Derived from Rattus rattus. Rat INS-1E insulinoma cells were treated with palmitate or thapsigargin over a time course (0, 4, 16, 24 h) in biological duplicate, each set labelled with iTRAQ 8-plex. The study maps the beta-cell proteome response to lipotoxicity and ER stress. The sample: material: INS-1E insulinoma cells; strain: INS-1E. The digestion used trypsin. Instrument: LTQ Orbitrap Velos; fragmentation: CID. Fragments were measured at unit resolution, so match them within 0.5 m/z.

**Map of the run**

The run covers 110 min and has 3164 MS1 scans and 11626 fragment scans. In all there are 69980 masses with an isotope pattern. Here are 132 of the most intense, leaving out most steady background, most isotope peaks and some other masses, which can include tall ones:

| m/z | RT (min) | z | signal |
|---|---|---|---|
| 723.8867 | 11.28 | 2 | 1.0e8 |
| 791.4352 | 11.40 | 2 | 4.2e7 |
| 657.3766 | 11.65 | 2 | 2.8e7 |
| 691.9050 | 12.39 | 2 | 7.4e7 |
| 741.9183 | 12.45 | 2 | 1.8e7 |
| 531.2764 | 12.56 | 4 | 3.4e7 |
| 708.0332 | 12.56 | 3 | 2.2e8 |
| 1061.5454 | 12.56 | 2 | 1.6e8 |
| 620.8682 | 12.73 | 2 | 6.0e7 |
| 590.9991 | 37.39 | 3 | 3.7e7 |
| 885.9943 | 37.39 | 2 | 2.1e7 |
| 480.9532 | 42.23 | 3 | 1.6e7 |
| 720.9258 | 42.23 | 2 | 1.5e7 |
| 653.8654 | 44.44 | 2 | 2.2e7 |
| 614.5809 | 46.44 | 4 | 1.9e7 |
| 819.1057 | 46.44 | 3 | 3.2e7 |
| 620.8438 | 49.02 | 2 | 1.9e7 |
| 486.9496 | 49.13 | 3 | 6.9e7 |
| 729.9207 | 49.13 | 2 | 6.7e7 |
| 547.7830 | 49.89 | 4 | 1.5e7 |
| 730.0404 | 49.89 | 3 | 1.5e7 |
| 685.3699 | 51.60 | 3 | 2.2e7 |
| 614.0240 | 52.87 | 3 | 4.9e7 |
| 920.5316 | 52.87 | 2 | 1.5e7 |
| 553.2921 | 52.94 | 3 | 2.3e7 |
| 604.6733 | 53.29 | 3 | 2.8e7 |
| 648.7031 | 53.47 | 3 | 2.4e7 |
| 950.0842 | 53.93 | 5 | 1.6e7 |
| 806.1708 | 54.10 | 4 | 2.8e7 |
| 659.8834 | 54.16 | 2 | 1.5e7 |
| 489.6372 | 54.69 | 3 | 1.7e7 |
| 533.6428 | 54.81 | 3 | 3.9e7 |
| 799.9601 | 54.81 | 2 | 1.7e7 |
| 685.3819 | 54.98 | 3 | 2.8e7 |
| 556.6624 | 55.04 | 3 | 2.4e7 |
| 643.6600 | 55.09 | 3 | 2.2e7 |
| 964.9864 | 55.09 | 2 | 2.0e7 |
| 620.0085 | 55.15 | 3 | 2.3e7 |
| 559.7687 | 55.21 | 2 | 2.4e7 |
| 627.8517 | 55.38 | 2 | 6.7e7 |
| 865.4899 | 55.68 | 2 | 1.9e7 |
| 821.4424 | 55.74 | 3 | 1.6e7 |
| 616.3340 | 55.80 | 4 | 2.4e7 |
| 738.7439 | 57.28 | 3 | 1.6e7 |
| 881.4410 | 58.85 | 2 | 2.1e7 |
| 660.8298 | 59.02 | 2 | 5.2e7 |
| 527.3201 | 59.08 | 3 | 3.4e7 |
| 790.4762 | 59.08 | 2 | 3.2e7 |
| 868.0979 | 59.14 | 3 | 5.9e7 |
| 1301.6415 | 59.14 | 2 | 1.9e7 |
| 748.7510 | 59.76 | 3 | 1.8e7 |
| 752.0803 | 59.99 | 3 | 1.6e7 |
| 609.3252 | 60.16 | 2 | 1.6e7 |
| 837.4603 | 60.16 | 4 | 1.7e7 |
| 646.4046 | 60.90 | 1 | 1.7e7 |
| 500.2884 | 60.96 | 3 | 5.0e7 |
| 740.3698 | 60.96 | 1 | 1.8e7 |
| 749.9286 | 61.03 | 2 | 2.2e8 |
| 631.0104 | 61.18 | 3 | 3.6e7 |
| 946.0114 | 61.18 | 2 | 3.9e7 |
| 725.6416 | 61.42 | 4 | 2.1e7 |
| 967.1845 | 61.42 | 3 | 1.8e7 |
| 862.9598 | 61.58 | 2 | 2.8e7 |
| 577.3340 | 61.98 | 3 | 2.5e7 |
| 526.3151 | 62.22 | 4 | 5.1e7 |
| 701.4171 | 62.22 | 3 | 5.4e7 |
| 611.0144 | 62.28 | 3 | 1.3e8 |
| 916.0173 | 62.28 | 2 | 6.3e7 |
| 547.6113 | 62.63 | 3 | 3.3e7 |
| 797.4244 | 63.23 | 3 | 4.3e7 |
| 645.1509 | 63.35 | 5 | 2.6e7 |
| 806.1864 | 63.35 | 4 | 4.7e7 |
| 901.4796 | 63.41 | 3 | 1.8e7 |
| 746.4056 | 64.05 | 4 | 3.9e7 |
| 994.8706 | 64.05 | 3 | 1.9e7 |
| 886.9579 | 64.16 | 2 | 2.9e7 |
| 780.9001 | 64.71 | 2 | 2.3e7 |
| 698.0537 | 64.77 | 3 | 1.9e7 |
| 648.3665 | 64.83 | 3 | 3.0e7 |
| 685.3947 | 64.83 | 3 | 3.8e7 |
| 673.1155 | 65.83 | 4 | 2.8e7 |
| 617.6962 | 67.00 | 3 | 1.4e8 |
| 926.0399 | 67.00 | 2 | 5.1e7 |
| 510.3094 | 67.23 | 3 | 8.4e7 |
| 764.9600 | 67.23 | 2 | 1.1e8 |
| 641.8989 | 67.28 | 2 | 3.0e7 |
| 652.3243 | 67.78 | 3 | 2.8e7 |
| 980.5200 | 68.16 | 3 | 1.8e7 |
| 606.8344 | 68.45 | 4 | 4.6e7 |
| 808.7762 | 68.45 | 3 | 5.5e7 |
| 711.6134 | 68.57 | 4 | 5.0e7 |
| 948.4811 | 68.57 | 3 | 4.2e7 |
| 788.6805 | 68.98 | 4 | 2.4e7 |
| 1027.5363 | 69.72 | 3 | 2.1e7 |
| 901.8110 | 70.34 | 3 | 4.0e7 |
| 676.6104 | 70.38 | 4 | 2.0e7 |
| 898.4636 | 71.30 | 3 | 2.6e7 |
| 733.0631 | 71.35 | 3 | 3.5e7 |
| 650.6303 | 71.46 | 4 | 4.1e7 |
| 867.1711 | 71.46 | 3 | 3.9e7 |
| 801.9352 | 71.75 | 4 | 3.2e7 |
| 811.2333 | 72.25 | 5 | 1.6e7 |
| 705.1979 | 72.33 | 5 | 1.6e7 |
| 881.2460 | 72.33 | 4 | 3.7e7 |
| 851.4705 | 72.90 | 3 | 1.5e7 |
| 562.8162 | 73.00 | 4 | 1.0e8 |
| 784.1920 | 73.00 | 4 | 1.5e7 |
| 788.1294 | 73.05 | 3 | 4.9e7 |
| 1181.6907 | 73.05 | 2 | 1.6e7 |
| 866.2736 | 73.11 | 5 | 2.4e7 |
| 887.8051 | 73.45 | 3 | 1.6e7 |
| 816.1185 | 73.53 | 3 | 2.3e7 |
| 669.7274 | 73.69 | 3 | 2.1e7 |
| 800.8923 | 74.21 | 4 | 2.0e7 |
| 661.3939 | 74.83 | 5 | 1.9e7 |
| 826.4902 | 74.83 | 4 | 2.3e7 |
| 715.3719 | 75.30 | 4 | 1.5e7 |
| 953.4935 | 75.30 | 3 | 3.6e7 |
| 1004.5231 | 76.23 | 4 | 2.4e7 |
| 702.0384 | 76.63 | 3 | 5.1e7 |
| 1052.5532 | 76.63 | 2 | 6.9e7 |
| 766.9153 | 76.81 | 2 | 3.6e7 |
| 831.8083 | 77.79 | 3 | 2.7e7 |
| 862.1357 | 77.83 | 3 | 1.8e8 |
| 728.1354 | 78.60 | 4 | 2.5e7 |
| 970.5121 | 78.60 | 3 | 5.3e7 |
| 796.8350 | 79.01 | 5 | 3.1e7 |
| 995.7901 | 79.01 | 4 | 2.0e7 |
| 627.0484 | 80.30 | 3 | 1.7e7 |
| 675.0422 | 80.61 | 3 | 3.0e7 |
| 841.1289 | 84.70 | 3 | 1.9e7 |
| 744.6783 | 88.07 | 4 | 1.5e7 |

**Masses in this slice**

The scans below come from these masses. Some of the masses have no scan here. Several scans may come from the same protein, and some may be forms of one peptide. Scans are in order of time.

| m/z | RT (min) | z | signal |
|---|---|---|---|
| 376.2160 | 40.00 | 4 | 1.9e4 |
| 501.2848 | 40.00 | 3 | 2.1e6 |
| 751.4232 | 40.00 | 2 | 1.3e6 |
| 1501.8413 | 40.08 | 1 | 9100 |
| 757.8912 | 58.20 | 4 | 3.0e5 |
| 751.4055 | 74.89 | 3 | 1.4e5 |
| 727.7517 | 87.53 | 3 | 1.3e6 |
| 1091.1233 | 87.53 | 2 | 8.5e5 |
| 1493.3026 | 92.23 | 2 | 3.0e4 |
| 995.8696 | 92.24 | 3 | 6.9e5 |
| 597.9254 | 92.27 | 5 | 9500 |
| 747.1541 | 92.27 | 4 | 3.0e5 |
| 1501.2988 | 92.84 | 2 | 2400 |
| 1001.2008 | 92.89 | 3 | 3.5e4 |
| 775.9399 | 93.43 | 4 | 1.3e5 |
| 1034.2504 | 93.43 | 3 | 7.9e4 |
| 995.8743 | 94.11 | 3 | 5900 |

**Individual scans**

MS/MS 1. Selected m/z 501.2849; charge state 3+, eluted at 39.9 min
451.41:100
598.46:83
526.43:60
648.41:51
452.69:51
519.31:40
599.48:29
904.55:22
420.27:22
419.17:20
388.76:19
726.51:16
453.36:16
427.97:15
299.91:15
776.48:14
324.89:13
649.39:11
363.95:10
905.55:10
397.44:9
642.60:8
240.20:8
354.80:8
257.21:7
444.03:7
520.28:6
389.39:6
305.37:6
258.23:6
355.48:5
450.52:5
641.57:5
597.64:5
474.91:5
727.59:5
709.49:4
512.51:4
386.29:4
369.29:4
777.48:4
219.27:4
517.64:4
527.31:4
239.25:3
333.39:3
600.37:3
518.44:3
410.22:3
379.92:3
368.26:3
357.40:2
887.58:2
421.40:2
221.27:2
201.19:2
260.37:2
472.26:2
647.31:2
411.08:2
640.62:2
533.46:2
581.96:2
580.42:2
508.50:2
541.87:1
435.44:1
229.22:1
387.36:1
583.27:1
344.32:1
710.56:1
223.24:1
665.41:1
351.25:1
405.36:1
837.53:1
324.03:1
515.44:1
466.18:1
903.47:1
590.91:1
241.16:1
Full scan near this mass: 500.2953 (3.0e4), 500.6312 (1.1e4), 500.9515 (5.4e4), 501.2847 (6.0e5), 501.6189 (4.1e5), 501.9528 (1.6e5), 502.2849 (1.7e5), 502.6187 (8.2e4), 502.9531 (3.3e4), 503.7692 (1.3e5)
Potential peptides: {"(itraq8)-DVEQQFK(itraq8)": "very strong, 99%"}
Fragment assignments: 299.91 = y_2²⁺ | 324.89 = b_3²⁺ | 363.95 = y_3²⁺ | 388.76 = b_4²⁺ | 420.27 = b_1 | 421.40 = b_1+i | 427.97 = y_4²⁺ | 451.41 = y_1 | 452.69 = b_5²⁺ | 519.31 = b_2 | 520.28 = b_2+i | 526.43 = b_6²⁺ | 598.46 = y_2 | 599.48 = y_2+i | 648.41 = b_3 | 649.39 = b_3+i | 709.49 = y_3-NH3 | 710.56 = y_3-NH3+i | 726.51 = y_3 | 727.59 = y_3+i | 776.48 = b_4 | 777.48 = b_4+i | 904.55 = b_5 | 905.55 = b_5+i

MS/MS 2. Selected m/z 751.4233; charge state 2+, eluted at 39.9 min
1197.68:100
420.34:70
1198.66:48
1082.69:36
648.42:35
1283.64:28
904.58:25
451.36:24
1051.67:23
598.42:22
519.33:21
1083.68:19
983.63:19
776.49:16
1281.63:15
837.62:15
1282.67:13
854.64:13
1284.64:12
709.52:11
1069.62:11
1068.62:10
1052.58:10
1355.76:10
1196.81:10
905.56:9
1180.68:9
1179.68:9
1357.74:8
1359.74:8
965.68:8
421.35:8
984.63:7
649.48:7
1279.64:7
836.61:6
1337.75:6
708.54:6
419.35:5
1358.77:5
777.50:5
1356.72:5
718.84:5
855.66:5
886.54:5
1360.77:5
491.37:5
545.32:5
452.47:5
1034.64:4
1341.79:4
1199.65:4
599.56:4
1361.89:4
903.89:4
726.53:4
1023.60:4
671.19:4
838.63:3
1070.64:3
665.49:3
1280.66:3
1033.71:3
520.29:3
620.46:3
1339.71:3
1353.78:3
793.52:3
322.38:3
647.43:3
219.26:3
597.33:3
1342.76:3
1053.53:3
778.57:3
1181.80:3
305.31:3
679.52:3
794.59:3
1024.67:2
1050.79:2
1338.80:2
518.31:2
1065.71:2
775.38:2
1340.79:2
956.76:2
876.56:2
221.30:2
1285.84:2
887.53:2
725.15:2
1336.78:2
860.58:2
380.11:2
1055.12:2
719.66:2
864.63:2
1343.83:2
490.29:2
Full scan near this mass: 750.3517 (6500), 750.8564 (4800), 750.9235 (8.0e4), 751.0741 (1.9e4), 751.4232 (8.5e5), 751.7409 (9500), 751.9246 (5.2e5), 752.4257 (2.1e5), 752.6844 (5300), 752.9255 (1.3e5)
Same neutral mass as scan 1, in a different charge state and at about the same time. The peaks in common include that scan's b_1, b_2, b_3, b_4, b_5, y_1, y_2 and y_3.
Potential peptides: {"(itraq8)-DVEQQFK(itraq8)": "very strong, 99%"}
Fragment assignments: 420.34 = b_1 | 421.35 = b_1+i | 451.36 = y_1 | 452.47 = y_1+i | 491.37 = a_2 | 519.33 = b_2 | 520.29 = b_2+i | 598.42 = y_2 | 599.56 = y_2+i | 620.46 = a_3 | 648.42 = b_3 | 649.48 = b_3+i | 708.54 = y_3-H2O | 709.52 = y_3-NH3 | 726.53 = y_3 | 776.49 = b_4 | 777.50 = b_4+i | 836.61 = y_4-H2O | 837.62 = y_4-NH3 | 838.63 = y_4-NH3+i | 854.64 = y_4 | 855.66 = y_4+i | 876.56 = a_5 | 886.54 = b_5-H2O | 904.58 = b_5 | 905.56 = b_5+i | 965.68 = y_5-H2O | 983.63 = y_5 | 984.63 = y_5+i | 1023.60 = a_6 | 1034.64 = b_6-NH3 | 1051.67 = b_6 | 1052.58 = b_6+i | 1065.71 = y_6-NH3 | 1082.69 = y_6 | 1083.68 = y_6+i

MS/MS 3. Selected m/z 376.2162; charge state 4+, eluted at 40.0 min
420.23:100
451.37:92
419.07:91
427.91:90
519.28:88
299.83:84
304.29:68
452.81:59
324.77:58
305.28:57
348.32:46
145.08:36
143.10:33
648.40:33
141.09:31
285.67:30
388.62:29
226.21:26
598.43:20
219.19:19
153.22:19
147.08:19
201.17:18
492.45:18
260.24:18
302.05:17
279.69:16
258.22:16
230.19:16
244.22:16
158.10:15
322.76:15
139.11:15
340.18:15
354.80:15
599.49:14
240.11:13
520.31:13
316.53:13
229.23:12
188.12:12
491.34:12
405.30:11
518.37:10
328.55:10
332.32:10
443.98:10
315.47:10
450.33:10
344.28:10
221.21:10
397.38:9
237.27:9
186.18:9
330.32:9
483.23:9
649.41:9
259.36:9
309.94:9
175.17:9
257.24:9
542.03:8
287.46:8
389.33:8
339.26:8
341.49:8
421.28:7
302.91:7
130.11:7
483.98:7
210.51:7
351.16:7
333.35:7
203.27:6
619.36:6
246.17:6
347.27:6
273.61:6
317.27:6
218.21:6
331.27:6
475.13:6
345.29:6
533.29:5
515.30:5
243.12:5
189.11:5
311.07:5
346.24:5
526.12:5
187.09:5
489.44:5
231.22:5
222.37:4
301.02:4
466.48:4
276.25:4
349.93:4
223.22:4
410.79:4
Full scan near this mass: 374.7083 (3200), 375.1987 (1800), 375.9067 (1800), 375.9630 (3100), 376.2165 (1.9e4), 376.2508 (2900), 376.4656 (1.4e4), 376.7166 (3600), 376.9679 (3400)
The same neutral mass as scan 1, in a different charge state and at about the same time. The peaks in common include scan 1's b_1, b_2, b_3, b_5²⁺, y_1, y_2, y_2²⁺ and y_4²⁺.
Potential peptides: {"(itraq8)-DVEQQFK(itraq8)": "very strong, 98%"}
Fragment assignments: 299.83 = y_2²⁺ | 420.23 = b_1 | 421.28 = b_1+i | 427.91 = y_4²⁺ | 451.37 = y_1 | 452.81 = b_5²⁺ | 491.34 = a_2 | 492.45 = y_5²⁺ | 519.28 = b_2 | 520.31 = b_2+i | 542.03 = y_6²⁺ | 598.43 = y_2 | 648.40 = b_3 | 649.41 = b_3+i

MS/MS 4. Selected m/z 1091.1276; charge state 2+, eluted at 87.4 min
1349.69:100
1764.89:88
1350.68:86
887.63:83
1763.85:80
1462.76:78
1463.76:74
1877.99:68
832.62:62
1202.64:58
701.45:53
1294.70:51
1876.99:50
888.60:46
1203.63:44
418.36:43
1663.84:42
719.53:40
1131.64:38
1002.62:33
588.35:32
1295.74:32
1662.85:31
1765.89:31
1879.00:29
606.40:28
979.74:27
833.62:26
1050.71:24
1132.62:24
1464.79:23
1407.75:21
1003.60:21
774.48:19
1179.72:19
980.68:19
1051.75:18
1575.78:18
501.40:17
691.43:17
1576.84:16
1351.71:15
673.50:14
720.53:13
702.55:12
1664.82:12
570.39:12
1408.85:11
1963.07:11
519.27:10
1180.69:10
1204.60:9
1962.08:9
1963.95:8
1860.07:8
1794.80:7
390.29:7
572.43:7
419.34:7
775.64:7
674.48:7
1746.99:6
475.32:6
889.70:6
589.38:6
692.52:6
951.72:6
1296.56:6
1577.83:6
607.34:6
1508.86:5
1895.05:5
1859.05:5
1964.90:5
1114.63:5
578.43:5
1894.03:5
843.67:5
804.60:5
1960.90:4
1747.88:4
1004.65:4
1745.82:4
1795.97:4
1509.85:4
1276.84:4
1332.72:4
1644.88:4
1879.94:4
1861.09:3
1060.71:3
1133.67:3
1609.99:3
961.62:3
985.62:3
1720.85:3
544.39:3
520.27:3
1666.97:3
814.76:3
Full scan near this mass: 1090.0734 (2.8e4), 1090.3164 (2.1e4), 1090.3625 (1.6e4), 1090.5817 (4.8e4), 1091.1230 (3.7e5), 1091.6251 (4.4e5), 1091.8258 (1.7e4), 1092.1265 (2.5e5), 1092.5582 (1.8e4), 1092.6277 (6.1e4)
Potential peptides: {"(itraq8)-LTSIIFAEDITTGQVLR": "very strong, 99%"}
Fragment assignments: 390.29 = a_1 | 418.36 = b_1 | 419.34 = b_1+i | 501.40 = b_2-H2O | 519.27 = b_2 | 520.27 = b_2+i | 572.43 = y_5 | 578.43 = a_3 | 588.35 = b_3-H2O | 606.40 = b_3 | 607.34 = b_3+i | 673.50 = y_6 | 674.48 = y_6+i | 691.43 = a_4 | 701.45 = b_4-H2O | 702.55 = b_4-H2O+i | 719.53 = b_4 | 720.53 = b_4+i | 774.48 = y_7 | 775.64 = y_7+i | 804.60 = a_5 | 832.62 = b_5 | 833.62 = b_5+i | 887.63 = y_8 | 888.60 = y_8+i | 951.72 = a_6 | 961.62 = b_6-H2O | 979.74 = b_6 | 980.68 = b_6+i | 985.62 = y_9-NH3 | 1002.62 = y_9 | 1003.60 = y_9+i | 1050.71 = b_7 | 1051.75 = b_7+i | 1114.63 = y_10-NH3 | 1131.64 = y_10 | 1132.62 = y_10+i | 1179.72 = b_8 | 1180.69 = b_8+i | 1202.64 = y_11 | 1203.63 = y_11+i | 1276.84 = b_9-H2O | 1294.70 = b_9 | 1295.74 = b_9+i | 1332.72 = y_12-NH3 | 1349.69 = y_12 | 1350.68 = y_12+i | 1407.75 = b_10 | 1408.85 = b_10+i | 1462.76 = y_13 | 1463.76 = y_13+i | 1508.86 = b_11 | 1509.85 = b_11+i | 1575.78 = y_14 | 1576.84 = y_14+i | 1609.99 = b_12 | 1644.88 = y_15-H2O | 1662.85 = y_15 | 1666.97 = b_13 | 1746.99 = y_16-NH3 | 1747.88 = y_16-NH3+i | 1763.85 = y_16 | 1764.89 = y_16+i | 1894.03 = b_15 | 1895.05 = b_15+i

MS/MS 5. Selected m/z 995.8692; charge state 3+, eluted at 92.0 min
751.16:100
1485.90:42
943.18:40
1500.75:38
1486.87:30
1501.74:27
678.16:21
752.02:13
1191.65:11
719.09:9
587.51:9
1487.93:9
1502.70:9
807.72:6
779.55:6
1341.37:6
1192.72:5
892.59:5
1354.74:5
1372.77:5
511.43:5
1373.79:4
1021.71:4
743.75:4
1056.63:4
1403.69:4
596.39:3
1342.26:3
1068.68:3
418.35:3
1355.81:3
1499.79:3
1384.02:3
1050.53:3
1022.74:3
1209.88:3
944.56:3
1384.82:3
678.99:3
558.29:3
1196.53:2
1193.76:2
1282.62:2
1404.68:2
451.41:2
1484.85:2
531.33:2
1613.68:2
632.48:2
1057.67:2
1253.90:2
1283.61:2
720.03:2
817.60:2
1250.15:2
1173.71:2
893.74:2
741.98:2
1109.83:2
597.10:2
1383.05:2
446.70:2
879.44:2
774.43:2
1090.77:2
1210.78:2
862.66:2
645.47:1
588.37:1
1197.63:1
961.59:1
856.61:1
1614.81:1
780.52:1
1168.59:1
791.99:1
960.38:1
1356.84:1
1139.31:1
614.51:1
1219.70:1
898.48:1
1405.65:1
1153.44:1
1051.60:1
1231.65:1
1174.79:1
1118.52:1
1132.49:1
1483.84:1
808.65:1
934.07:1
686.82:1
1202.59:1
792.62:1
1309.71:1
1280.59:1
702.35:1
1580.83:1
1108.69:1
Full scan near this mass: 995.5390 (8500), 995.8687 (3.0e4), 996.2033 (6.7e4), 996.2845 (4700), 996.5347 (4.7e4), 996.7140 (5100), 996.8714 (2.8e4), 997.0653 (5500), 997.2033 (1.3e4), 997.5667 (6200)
Potential peptides: {"(itraq8)-ILTFLESTYIPPSYISEM(ox)EK(itraq8)": "very strong, 99%"}
Fragment assignments: 418.35 = b_1 | 451.41 = y_1 | 531.33 = b_2 | 632.48 = b_3 | 751.16 = y_10²⁺ | 779.55 = b_4 | 780.52 = b_4+i | 807.72 = y_11²⁺ | 892.59 = b_5 | 893.74 = b_5+i | 1021.71 = b_6 | 1022.74 = b_6+i | 1056.63 = y_6 | 1057.67 = y_6+i | 1191.65 = b_8-H2O | 1192.72 = b_8-H2O+i | 1209.88 = b_8 | 1210.78 = b_8+i | 1354.74 = b_9-H2O | 1355.81 = b_9-H2O+i | 1372.77 = b_9 | 1373.79 = b_9+i | 1403.69 = y_9 | 1404.68 = y_9+i | 1485.90 = b_10 | 1486.87 = b_10+i | 1500.75 = y_10 | 1501.74 = y_10+i

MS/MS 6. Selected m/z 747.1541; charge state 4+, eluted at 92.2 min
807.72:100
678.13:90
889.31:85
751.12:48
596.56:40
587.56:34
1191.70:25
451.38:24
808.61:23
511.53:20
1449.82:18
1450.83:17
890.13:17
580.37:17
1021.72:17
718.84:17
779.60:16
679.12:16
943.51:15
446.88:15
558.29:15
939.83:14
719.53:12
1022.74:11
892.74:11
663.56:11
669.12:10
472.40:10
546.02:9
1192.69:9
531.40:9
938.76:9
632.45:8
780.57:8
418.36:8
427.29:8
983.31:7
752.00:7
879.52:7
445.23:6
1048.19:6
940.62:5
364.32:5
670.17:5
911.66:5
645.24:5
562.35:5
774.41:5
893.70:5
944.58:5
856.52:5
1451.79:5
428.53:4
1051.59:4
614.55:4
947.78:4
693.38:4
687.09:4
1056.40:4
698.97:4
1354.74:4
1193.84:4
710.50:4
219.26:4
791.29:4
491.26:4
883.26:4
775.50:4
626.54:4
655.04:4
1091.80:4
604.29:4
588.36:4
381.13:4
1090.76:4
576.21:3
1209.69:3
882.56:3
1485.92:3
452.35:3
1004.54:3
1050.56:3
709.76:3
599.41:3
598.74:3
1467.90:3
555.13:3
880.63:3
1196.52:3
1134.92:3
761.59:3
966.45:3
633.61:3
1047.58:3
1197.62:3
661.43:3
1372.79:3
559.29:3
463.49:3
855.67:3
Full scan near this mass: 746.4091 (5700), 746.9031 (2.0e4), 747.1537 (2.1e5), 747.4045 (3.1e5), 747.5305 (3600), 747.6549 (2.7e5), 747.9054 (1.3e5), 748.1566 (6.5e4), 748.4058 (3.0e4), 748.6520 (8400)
The same neutral mass as scan 5, at another charge and at about the same time. Recurring here: scan 5's b_5, b_6, b_8, b_9, b_10, y_1, y_10²⁺ and y_11²⁺.
Potential peptides: {"(itraq8)-ILTFLESTYIPPSYISEM(ox)EK(itraq8)": "very strong, 99%"}
Fragment assignments: 364.32 = y_3²⁺ | 418.36 = b_1 | 446.88 = b_5²⁺ | 451.38 = y_1 | 452.35 = y_1+i | 472.40 = y_5²⁺ | 511.53 = b_6²⁺ | 531.40 = b_2 | 580.37 = y_2 | 614.55 = b_3-H2O | 632.45 = b_3 | 633.61 = b_3+i | 751.12 = y_10²⁺ | 761.59 = b_4-H2O | 779.60 = b_4 | 780.57 = b_4+i | 807.72 = y_11²⁺ | 856.52 = y_4 | 889.31 = y_12²⁺ | 892.74 = b_5 | 893.70 = b_5+i | 939.83 = y_13²⁺ | 943.51 = y_5 | 944.58 = y_5+i | 983.31 = y_14²⁺ | 1021.72 = b_6 | 1022.74 = b_6+i | 1047.58 = y_15²⁺ | 1090.76 = b_7-H2O | 1191.70 = b_8-H2O | 1192.69 = b_8-H2O+i | 1209.69 = b_8 | 1372.79 = b_9 | 1467.90 = b_10-H2O | 1485.92 = b_10

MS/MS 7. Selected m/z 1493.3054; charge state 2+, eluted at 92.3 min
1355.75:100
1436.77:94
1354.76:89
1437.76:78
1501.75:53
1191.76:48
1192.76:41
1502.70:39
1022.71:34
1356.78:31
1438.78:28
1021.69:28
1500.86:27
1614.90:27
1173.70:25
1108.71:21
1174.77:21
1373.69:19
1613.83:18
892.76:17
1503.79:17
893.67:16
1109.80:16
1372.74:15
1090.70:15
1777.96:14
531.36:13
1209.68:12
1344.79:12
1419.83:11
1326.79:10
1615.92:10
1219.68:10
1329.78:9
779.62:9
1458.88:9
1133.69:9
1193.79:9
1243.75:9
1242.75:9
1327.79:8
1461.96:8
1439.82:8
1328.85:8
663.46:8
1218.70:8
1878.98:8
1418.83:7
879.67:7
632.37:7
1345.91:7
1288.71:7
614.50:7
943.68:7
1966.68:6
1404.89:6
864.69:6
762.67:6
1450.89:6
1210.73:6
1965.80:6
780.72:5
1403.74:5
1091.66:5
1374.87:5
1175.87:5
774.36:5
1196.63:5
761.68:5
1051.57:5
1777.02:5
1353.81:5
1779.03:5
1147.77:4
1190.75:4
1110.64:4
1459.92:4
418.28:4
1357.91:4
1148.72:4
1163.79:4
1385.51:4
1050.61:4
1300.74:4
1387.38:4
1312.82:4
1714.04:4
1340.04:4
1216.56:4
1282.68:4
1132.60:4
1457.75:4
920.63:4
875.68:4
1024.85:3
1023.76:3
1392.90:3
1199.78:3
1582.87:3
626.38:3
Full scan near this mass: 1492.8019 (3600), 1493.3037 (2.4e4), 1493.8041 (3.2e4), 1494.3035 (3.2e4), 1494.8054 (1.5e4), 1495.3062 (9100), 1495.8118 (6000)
Same neutral mass as scan 6, in a different charge state and at about the same time. Shared peaks include that scan's b_2, b_3, b_4, b_5, b_6, b_8, b_9 and y_5.
Potential peptides: {"(itraq8)-ILTFLESTYIPPSYISEM(ox)EK(itraq8)": "very strong, 99%"}
Fragment assignments: 418.28 = b_1 | 531.36 = b_2 | 614.50 = b_3-H2O | 632.37 = b_3 | 761.68 = b_4-H2O | 779.62 = b_4 | 780.72 = b_4+i | 864.69 = a_5 | 892.76 = b_5 | 943.68 = y_5 | 1021.69 = b_6 | 1090.70 = b_7-H2O | 1091.66 = b_7-H2O+i | 1108.71 = b_7 | 1109.80 = b_7+i | 1191.76 = b_8-H2O | 1192.76 = b_8-H2O+i | 1209.68 = b_8 | 1210.73 = b_8+i | 1219.68 = y_7 | 1288.71 = y_8-H2O | 1344.79 = a_9 | 1354.76 = b_9-H2O | 1372.74 = b_9 | 1403.74 = y_9 | 1500.86 = y_10 | 1582.87 = b_11 | 1613.83 = y_11 | 1777.02 = y_12

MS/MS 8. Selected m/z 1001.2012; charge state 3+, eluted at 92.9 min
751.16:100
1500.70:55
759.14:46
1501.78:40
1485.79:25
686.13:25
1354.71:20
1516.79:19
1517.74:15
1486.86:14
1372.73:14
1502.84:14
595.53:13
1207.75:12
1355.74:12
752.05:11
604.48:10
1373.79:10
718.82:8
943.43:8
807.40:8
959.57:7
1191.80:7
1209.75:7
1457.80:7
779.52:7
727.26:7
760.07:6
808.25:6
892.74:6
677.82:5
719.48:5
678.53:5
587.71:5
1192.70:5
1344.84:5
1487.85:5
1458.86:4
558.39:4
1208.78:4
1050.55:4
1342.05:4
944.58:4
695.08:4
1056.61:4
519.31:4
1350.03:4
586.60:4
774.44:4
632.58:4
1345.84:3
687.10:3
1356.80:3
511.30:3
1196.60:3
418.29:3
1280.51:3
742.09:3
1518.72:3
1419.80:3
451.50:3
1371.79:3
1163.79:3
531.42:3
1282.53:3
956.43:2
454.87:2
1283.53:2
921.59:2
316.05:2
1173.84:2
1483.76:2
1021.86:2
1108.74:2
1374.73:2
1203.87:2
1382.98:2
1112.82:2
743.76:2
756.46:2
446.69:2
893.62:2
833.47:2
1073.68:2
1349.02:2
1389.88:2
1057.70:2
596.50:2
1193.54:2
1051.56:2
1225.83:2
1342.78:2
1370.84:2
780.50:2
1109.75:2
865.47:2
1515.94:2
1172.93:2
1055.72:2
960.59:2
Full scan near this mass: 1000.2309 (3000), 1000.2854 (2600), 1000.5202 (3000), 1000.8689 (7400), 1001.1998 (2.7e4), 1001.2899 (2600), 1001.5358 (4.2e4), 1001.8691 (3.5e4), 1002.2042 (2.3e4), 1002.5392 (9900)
Relative to scan 7, this peptide measures about 15.99 Da heavier. Shared peaks include scan 7's b_1, b_2, b_3, b_4, b_5, b_7, b_8 and b_9. Moved by the same mass: scan 7's y_5 to 959.57, y_9 to 1419.80, y_10 to 1516.79.
Potential peptides: {"(itraq8)-ILTFLESTYIPPSYISEM(diox)EK(itraq8)": "strong, 90%"}
Fragment assignments: 418.29 = b_1 | 451.50 = y_1 | 531.42 = b_2 | 604.48 = a_3 | 632.58 = b_3 | 759.14 = y_10²⁺ | 779.52 = b_4 | 780.50 = b_4+i | 892.74 = b_5 | 893.62 = b_5+i | 959.57 = y_5 | 960.59 = y_5+i | 1108.74 = b_7 | 1109.75 = b_7+i | 1191.80 = b_8-H2O | 1192.70 = b_8-H2O+i | 1209.75 = b_8 | 1354.71 = b_9-H2O | 1355.74 = b_9-H2O+i | 1372.73 = b_9 | 1373.79 = b_9+i | 1419.80 = y_9 | 1485.79 = b_10 | 1486.86 = b_10+i | 1516.79 = y_10 | 1517.74 = y_10+i

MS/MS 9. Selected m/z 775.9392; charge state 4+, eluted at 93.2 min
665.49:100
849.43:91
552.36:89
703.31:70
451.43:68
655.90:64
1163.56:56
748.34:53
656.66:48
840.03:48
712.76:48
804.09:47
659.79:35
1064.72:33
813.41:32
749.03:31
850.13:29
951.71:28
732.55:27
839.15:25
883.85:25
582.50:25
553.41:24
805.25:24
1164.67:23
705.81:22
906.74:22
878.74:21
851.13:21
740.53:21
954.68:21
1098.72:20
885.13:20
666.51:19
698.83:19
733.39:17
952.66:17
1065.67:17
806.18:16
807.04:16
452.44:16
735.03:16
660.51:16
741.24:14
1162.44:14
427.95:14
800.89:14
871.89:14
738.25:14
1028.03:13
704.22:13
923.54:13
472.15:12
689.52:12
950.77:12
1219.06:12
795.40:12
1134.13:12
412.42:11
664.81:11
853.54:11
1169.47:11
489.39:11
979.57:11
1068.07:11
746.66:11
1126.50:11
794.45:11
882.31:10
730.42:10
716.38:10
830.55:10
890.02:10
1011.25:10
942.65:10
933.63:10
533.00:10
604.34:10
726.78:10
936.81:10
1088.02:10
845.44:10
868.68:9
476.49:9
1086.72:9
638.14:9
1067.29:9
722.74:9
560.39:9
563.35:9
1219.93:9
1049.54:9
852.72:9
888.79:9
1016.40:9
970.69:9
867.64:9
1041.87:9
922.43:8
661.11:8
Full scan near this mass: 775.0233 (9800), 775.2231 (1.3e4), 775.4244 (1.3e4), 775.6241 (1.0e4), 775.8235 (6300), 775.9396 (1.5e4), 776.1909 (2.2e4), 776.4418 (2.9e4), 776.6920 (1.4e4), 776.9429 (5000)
Potential peptides: {"(itraq8)-LAAYEVLVM(ox)LADSSPSNLQIITK(itraq8)": "very strong, 99%"}
Fragment assignments: 451.43 = y_1 | 452.44 = y_1+i | 489.39 = b_2 | 552.36 = y_2 | 553.41 = y_2+i | 560.39 = b_3 | 659.79 = y_9²⁺ | 665.49 = y_3 | 666.51 = y_3+i | 746.66 = y_11²⁺ | 748.34 = b_11²⁺ | 804.09 = y_12²⁺ | 849.43 = b_13²⁺ | 906.74 = y_5 | 933.63 = b_6-H2O | 951.71 = b_6 | 952.66 = b_6+i | 1041.87 = b_17²⁺ | 1064.72 = b_7 | 1065.67 = b_7+i | 1162.44 = b_19²⁺ | 1163.56 = b_8 | 1164.67 = b_8+i

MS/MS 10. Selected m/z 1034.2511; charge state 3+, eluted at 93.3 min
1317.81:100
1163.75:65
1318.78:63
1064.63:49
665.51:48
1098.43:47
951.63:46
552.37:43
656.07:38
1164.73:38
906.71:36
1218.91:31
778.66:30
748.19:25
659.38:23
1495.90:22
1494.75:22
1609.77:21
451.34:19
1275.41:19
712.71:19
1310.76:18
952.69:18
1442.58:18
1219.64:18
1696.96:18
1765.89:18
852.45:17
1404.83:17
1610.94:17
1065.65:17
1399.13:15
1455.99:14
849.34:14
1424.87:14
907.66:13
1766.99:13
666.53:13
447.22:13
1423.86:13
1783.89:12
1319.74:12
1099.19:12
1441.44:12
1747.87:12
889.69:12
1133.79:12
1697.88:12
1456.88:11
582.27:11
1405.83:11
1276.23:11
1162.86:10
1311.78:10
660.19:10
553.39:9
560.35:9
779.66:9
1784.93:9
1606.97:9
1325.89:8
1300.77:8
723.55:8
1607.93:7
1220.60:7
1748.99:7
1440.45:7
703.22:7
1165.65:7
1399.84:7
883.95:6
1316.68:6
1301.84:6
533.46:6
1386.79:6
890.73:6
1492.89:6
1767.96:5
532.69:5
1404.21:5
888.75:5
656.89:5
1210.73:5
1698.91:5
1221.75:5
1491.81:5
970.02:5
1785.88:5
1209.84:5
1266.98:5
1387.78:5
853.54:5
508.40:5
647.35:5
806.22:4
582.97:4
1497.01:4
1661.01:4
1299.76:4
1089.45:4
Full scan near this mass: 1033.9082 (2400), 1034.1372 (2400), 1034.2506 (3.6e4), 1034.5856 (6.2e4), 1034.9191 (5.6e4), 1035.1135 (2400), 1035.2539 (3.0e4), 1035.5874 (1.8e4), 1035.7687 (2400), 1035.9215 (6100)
Same neutral mass as scan 9, in a different charge state and at about the same time. Shared peaks include that scan's b_8, b_11²⁺, b_13²⁺, y_1, y_2, y_3, y_5 and y_9²⁺.
Potential peptides: {"(itraq8)-LAAYEVLVM(ox)LADSSPSNLQIITK(itraq8)": "very strong, 99%"}
Fragment assignments: 451.34 = y_1 | 552.37 = y_2 | 553.39 = y_2+i | 560.35 = b_3 | 656.07 = b_9²⁺ | 659.38 = y_9²⁺ | 665.51 = y_3 | 666.53 = y_3+i | 723.55 = b_4 | 748.19 = b_11²⁺ | 778.66 = y_4 | 779.66 = y_4+i | 849.34 = b_13²⁺ | 852.45 = b_5 | 853.54 = b_5+i | 906.71 = y_5 | 907.66 = y_5+i | 951.63 = b_6 | 952.69 = b_6+i | 970.02 = y_15²⁺ | 1064.63 = b_7 | 1065.65 = b_7+i | 1098.43 = b_18²⁺ | 1133.79 = y_7 | 1163.75 = b_8 | 1164.73 = b_8+i | 1209.84 = b_20-H2O²⁺ | 1218.91 = b_20²⁺ | 1275.41 = b_21²⁺ | 1299.76 = y_9-H2O | 1300.77 = y_9-NH3 | 1301.84 = y_9-NH3+i | 1310.76 = b_9 | 1311.78 = b_9+i | 1317.81 = y_9 | 1318.78 = y_9+i | 1325.89 = b_22²⁺ | 1386.79 = y_10-H2O | 1387.78 = y_10-H2O+i | 1404.83 = y_10 | 1423.86 = b_10 | 1424.87 = b_10+i | 1491.81 = y_11 | 1492.89 = y_11+i | 1494.75 = b_11 | 1495.90 = b_11+i | 1606.97 = y_12 | 1607.93 = y_12+i | 1609.77 = b_12 | 1610.94 = b_12+i | 1696.96 = b_13 | 1697.88 = b_13+i | 1783.89 = b_14 | 1784.93 = b_14+i

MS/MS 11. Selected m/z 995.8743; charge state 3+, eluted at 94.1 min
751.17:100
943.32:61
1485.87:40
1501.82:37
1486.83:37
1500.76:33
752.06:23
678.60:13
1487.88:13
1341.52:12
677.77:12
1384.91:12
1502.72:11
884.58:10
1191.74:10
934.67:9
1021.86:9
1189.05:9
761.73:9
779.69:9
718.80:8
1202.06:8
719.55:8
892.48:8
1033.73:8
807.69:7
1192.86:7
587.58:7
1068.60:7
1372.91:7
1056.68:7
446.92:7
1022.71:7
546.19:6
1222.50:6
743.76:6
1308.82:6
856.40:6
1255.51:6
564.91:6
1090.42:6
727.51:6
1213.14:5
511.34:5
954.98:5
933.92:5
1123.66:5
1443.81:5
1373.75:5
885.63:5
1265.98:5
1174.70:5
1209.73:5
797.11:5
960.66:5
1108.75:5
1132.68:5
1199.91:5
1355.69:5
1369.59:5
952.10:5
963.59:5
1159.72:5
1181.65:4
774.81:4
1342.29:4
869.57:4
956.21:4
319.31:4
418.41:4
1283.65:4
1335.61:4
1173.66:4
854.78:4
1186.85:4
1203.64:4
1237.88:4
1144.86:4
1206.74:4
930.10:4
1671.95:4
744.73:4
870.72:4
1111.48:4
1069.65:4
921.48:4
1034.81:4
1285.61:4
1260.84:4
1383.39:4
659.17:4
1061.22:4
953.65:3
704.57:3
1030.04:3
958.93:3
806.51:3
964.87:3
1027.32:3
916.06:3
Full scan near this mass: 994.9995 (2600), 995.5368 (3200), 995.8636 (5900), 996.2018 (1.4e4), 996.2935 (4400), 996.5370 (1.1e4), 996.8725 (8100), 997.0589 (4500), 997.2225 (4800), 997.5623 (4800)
The same neutral mass as scan 7, at another charge, but 2 min later. The peaks in common include scan 7's b_1, b_4, b_5, b_7, b_8, b_9, y_5 and y_10.
Potential peptides: {"(itraq8)-ILTFLESTYIPPSYISEM(ox)EK(itraq8)": "very strong, 99%"}
Fragment assignments: 418.41 = b_1 | 727.51 = y_3 | 751.17 = y_10²⁺ | 779.69 = b_4 | 856.40 = y_4 | 892.48 = b_5 | 943.32 = y_5 | 1021.86 = b_6 or b_15²⁺ | 1108.75 = b_7 | 1191.74 = b_8-H2O | 1192.86 = b_8-H2O+i | 1209.73 = b_8 | 1372.91 = b_9 | 1373.75 = b_9+i | 1485.87 = b_10 | 1486.83 = b_10+i | 1500.76 = y_10 | 1501.82 = y_10+i

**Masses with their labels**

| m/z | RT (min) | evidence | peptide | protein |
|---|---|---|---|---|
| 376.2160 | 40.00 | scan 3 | (itraq8)-DVEQQFK(itraq8) | Mcm6 |
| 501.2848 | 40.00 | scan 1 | (itraq8)-DVEQQFK(itraq8) | Mcm6 |
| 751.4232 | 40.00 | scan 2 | (itraq8)-DVEQQFK(itraq8) | Mcm6 |
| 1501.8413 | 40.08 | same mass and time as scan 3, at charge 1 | (itraq8)-DVEQQFK(itraq8) | Mcm6 |
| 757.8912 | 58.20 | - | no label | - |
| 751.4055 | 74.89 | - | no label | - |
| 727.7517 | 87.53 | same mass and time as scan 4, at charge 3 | (itraq8)-LTSIIFAEDITTGQVLR | Nup210 |
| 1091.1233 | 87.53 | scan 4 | (itraq8)-LTSIIFAEDITTGQVLR | Nup210 |
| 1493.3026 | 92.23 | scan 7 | (itraq8)-ILTFLESTYIPPSYISEM(ox)EK(itraq8) | Nup210 |
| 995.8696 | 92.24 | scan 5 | (itraq8)-ILTFLESTYIPPSYISEM(ox)EK(itraq8) | Nup210 |
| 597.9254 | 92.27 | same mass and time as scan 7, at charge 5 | (itraq8)-ILTFLESTYIPPSYISEM(ox)EK(itraq8) | Nup210 |
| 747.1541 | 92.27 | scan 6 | (itraq8)-ILTFLESTYIPPSYISEM(ox)EK(itraq8) | Nup210 |
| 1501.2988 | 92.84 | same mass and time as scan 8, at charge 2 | (itraq8)-ILTFLESTYIPPSYISEM(diox)EK(itraq8) | Nup210 |
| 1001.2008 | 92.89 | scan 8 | (itraq8)-ILTFLESTYIPPSYISEM(diox)EK(itraq8) | Nup210 |
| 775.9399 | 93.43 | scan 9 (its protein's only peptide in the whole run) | (itraq8)-LAAYEVLVM(ox)LADSSPSNLQIITK(itraq8) | Usp24 (rests on one peptide) |
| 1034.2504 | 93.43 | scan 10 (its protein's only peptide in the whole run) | (itraq8)-LAAYEVLVM(ox)LADSSPSNLQIITK(itraq8) | Usp24 (rests on one peptide) |
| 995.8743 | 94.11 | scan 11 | (itraq8)-ILTFLESTYIPPSYISEM(ox)EK(itraq8) | Nup210 |

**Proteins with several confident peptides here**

- Scans 4, 5, 6, 7, 8 and 11: 2 peptides of Nuclear pore membrane glycoprotein 210 (Nup210, P11654, Rattus norvegicus). These scans cover residues 92-108 and 179-198 of its 1886 residues.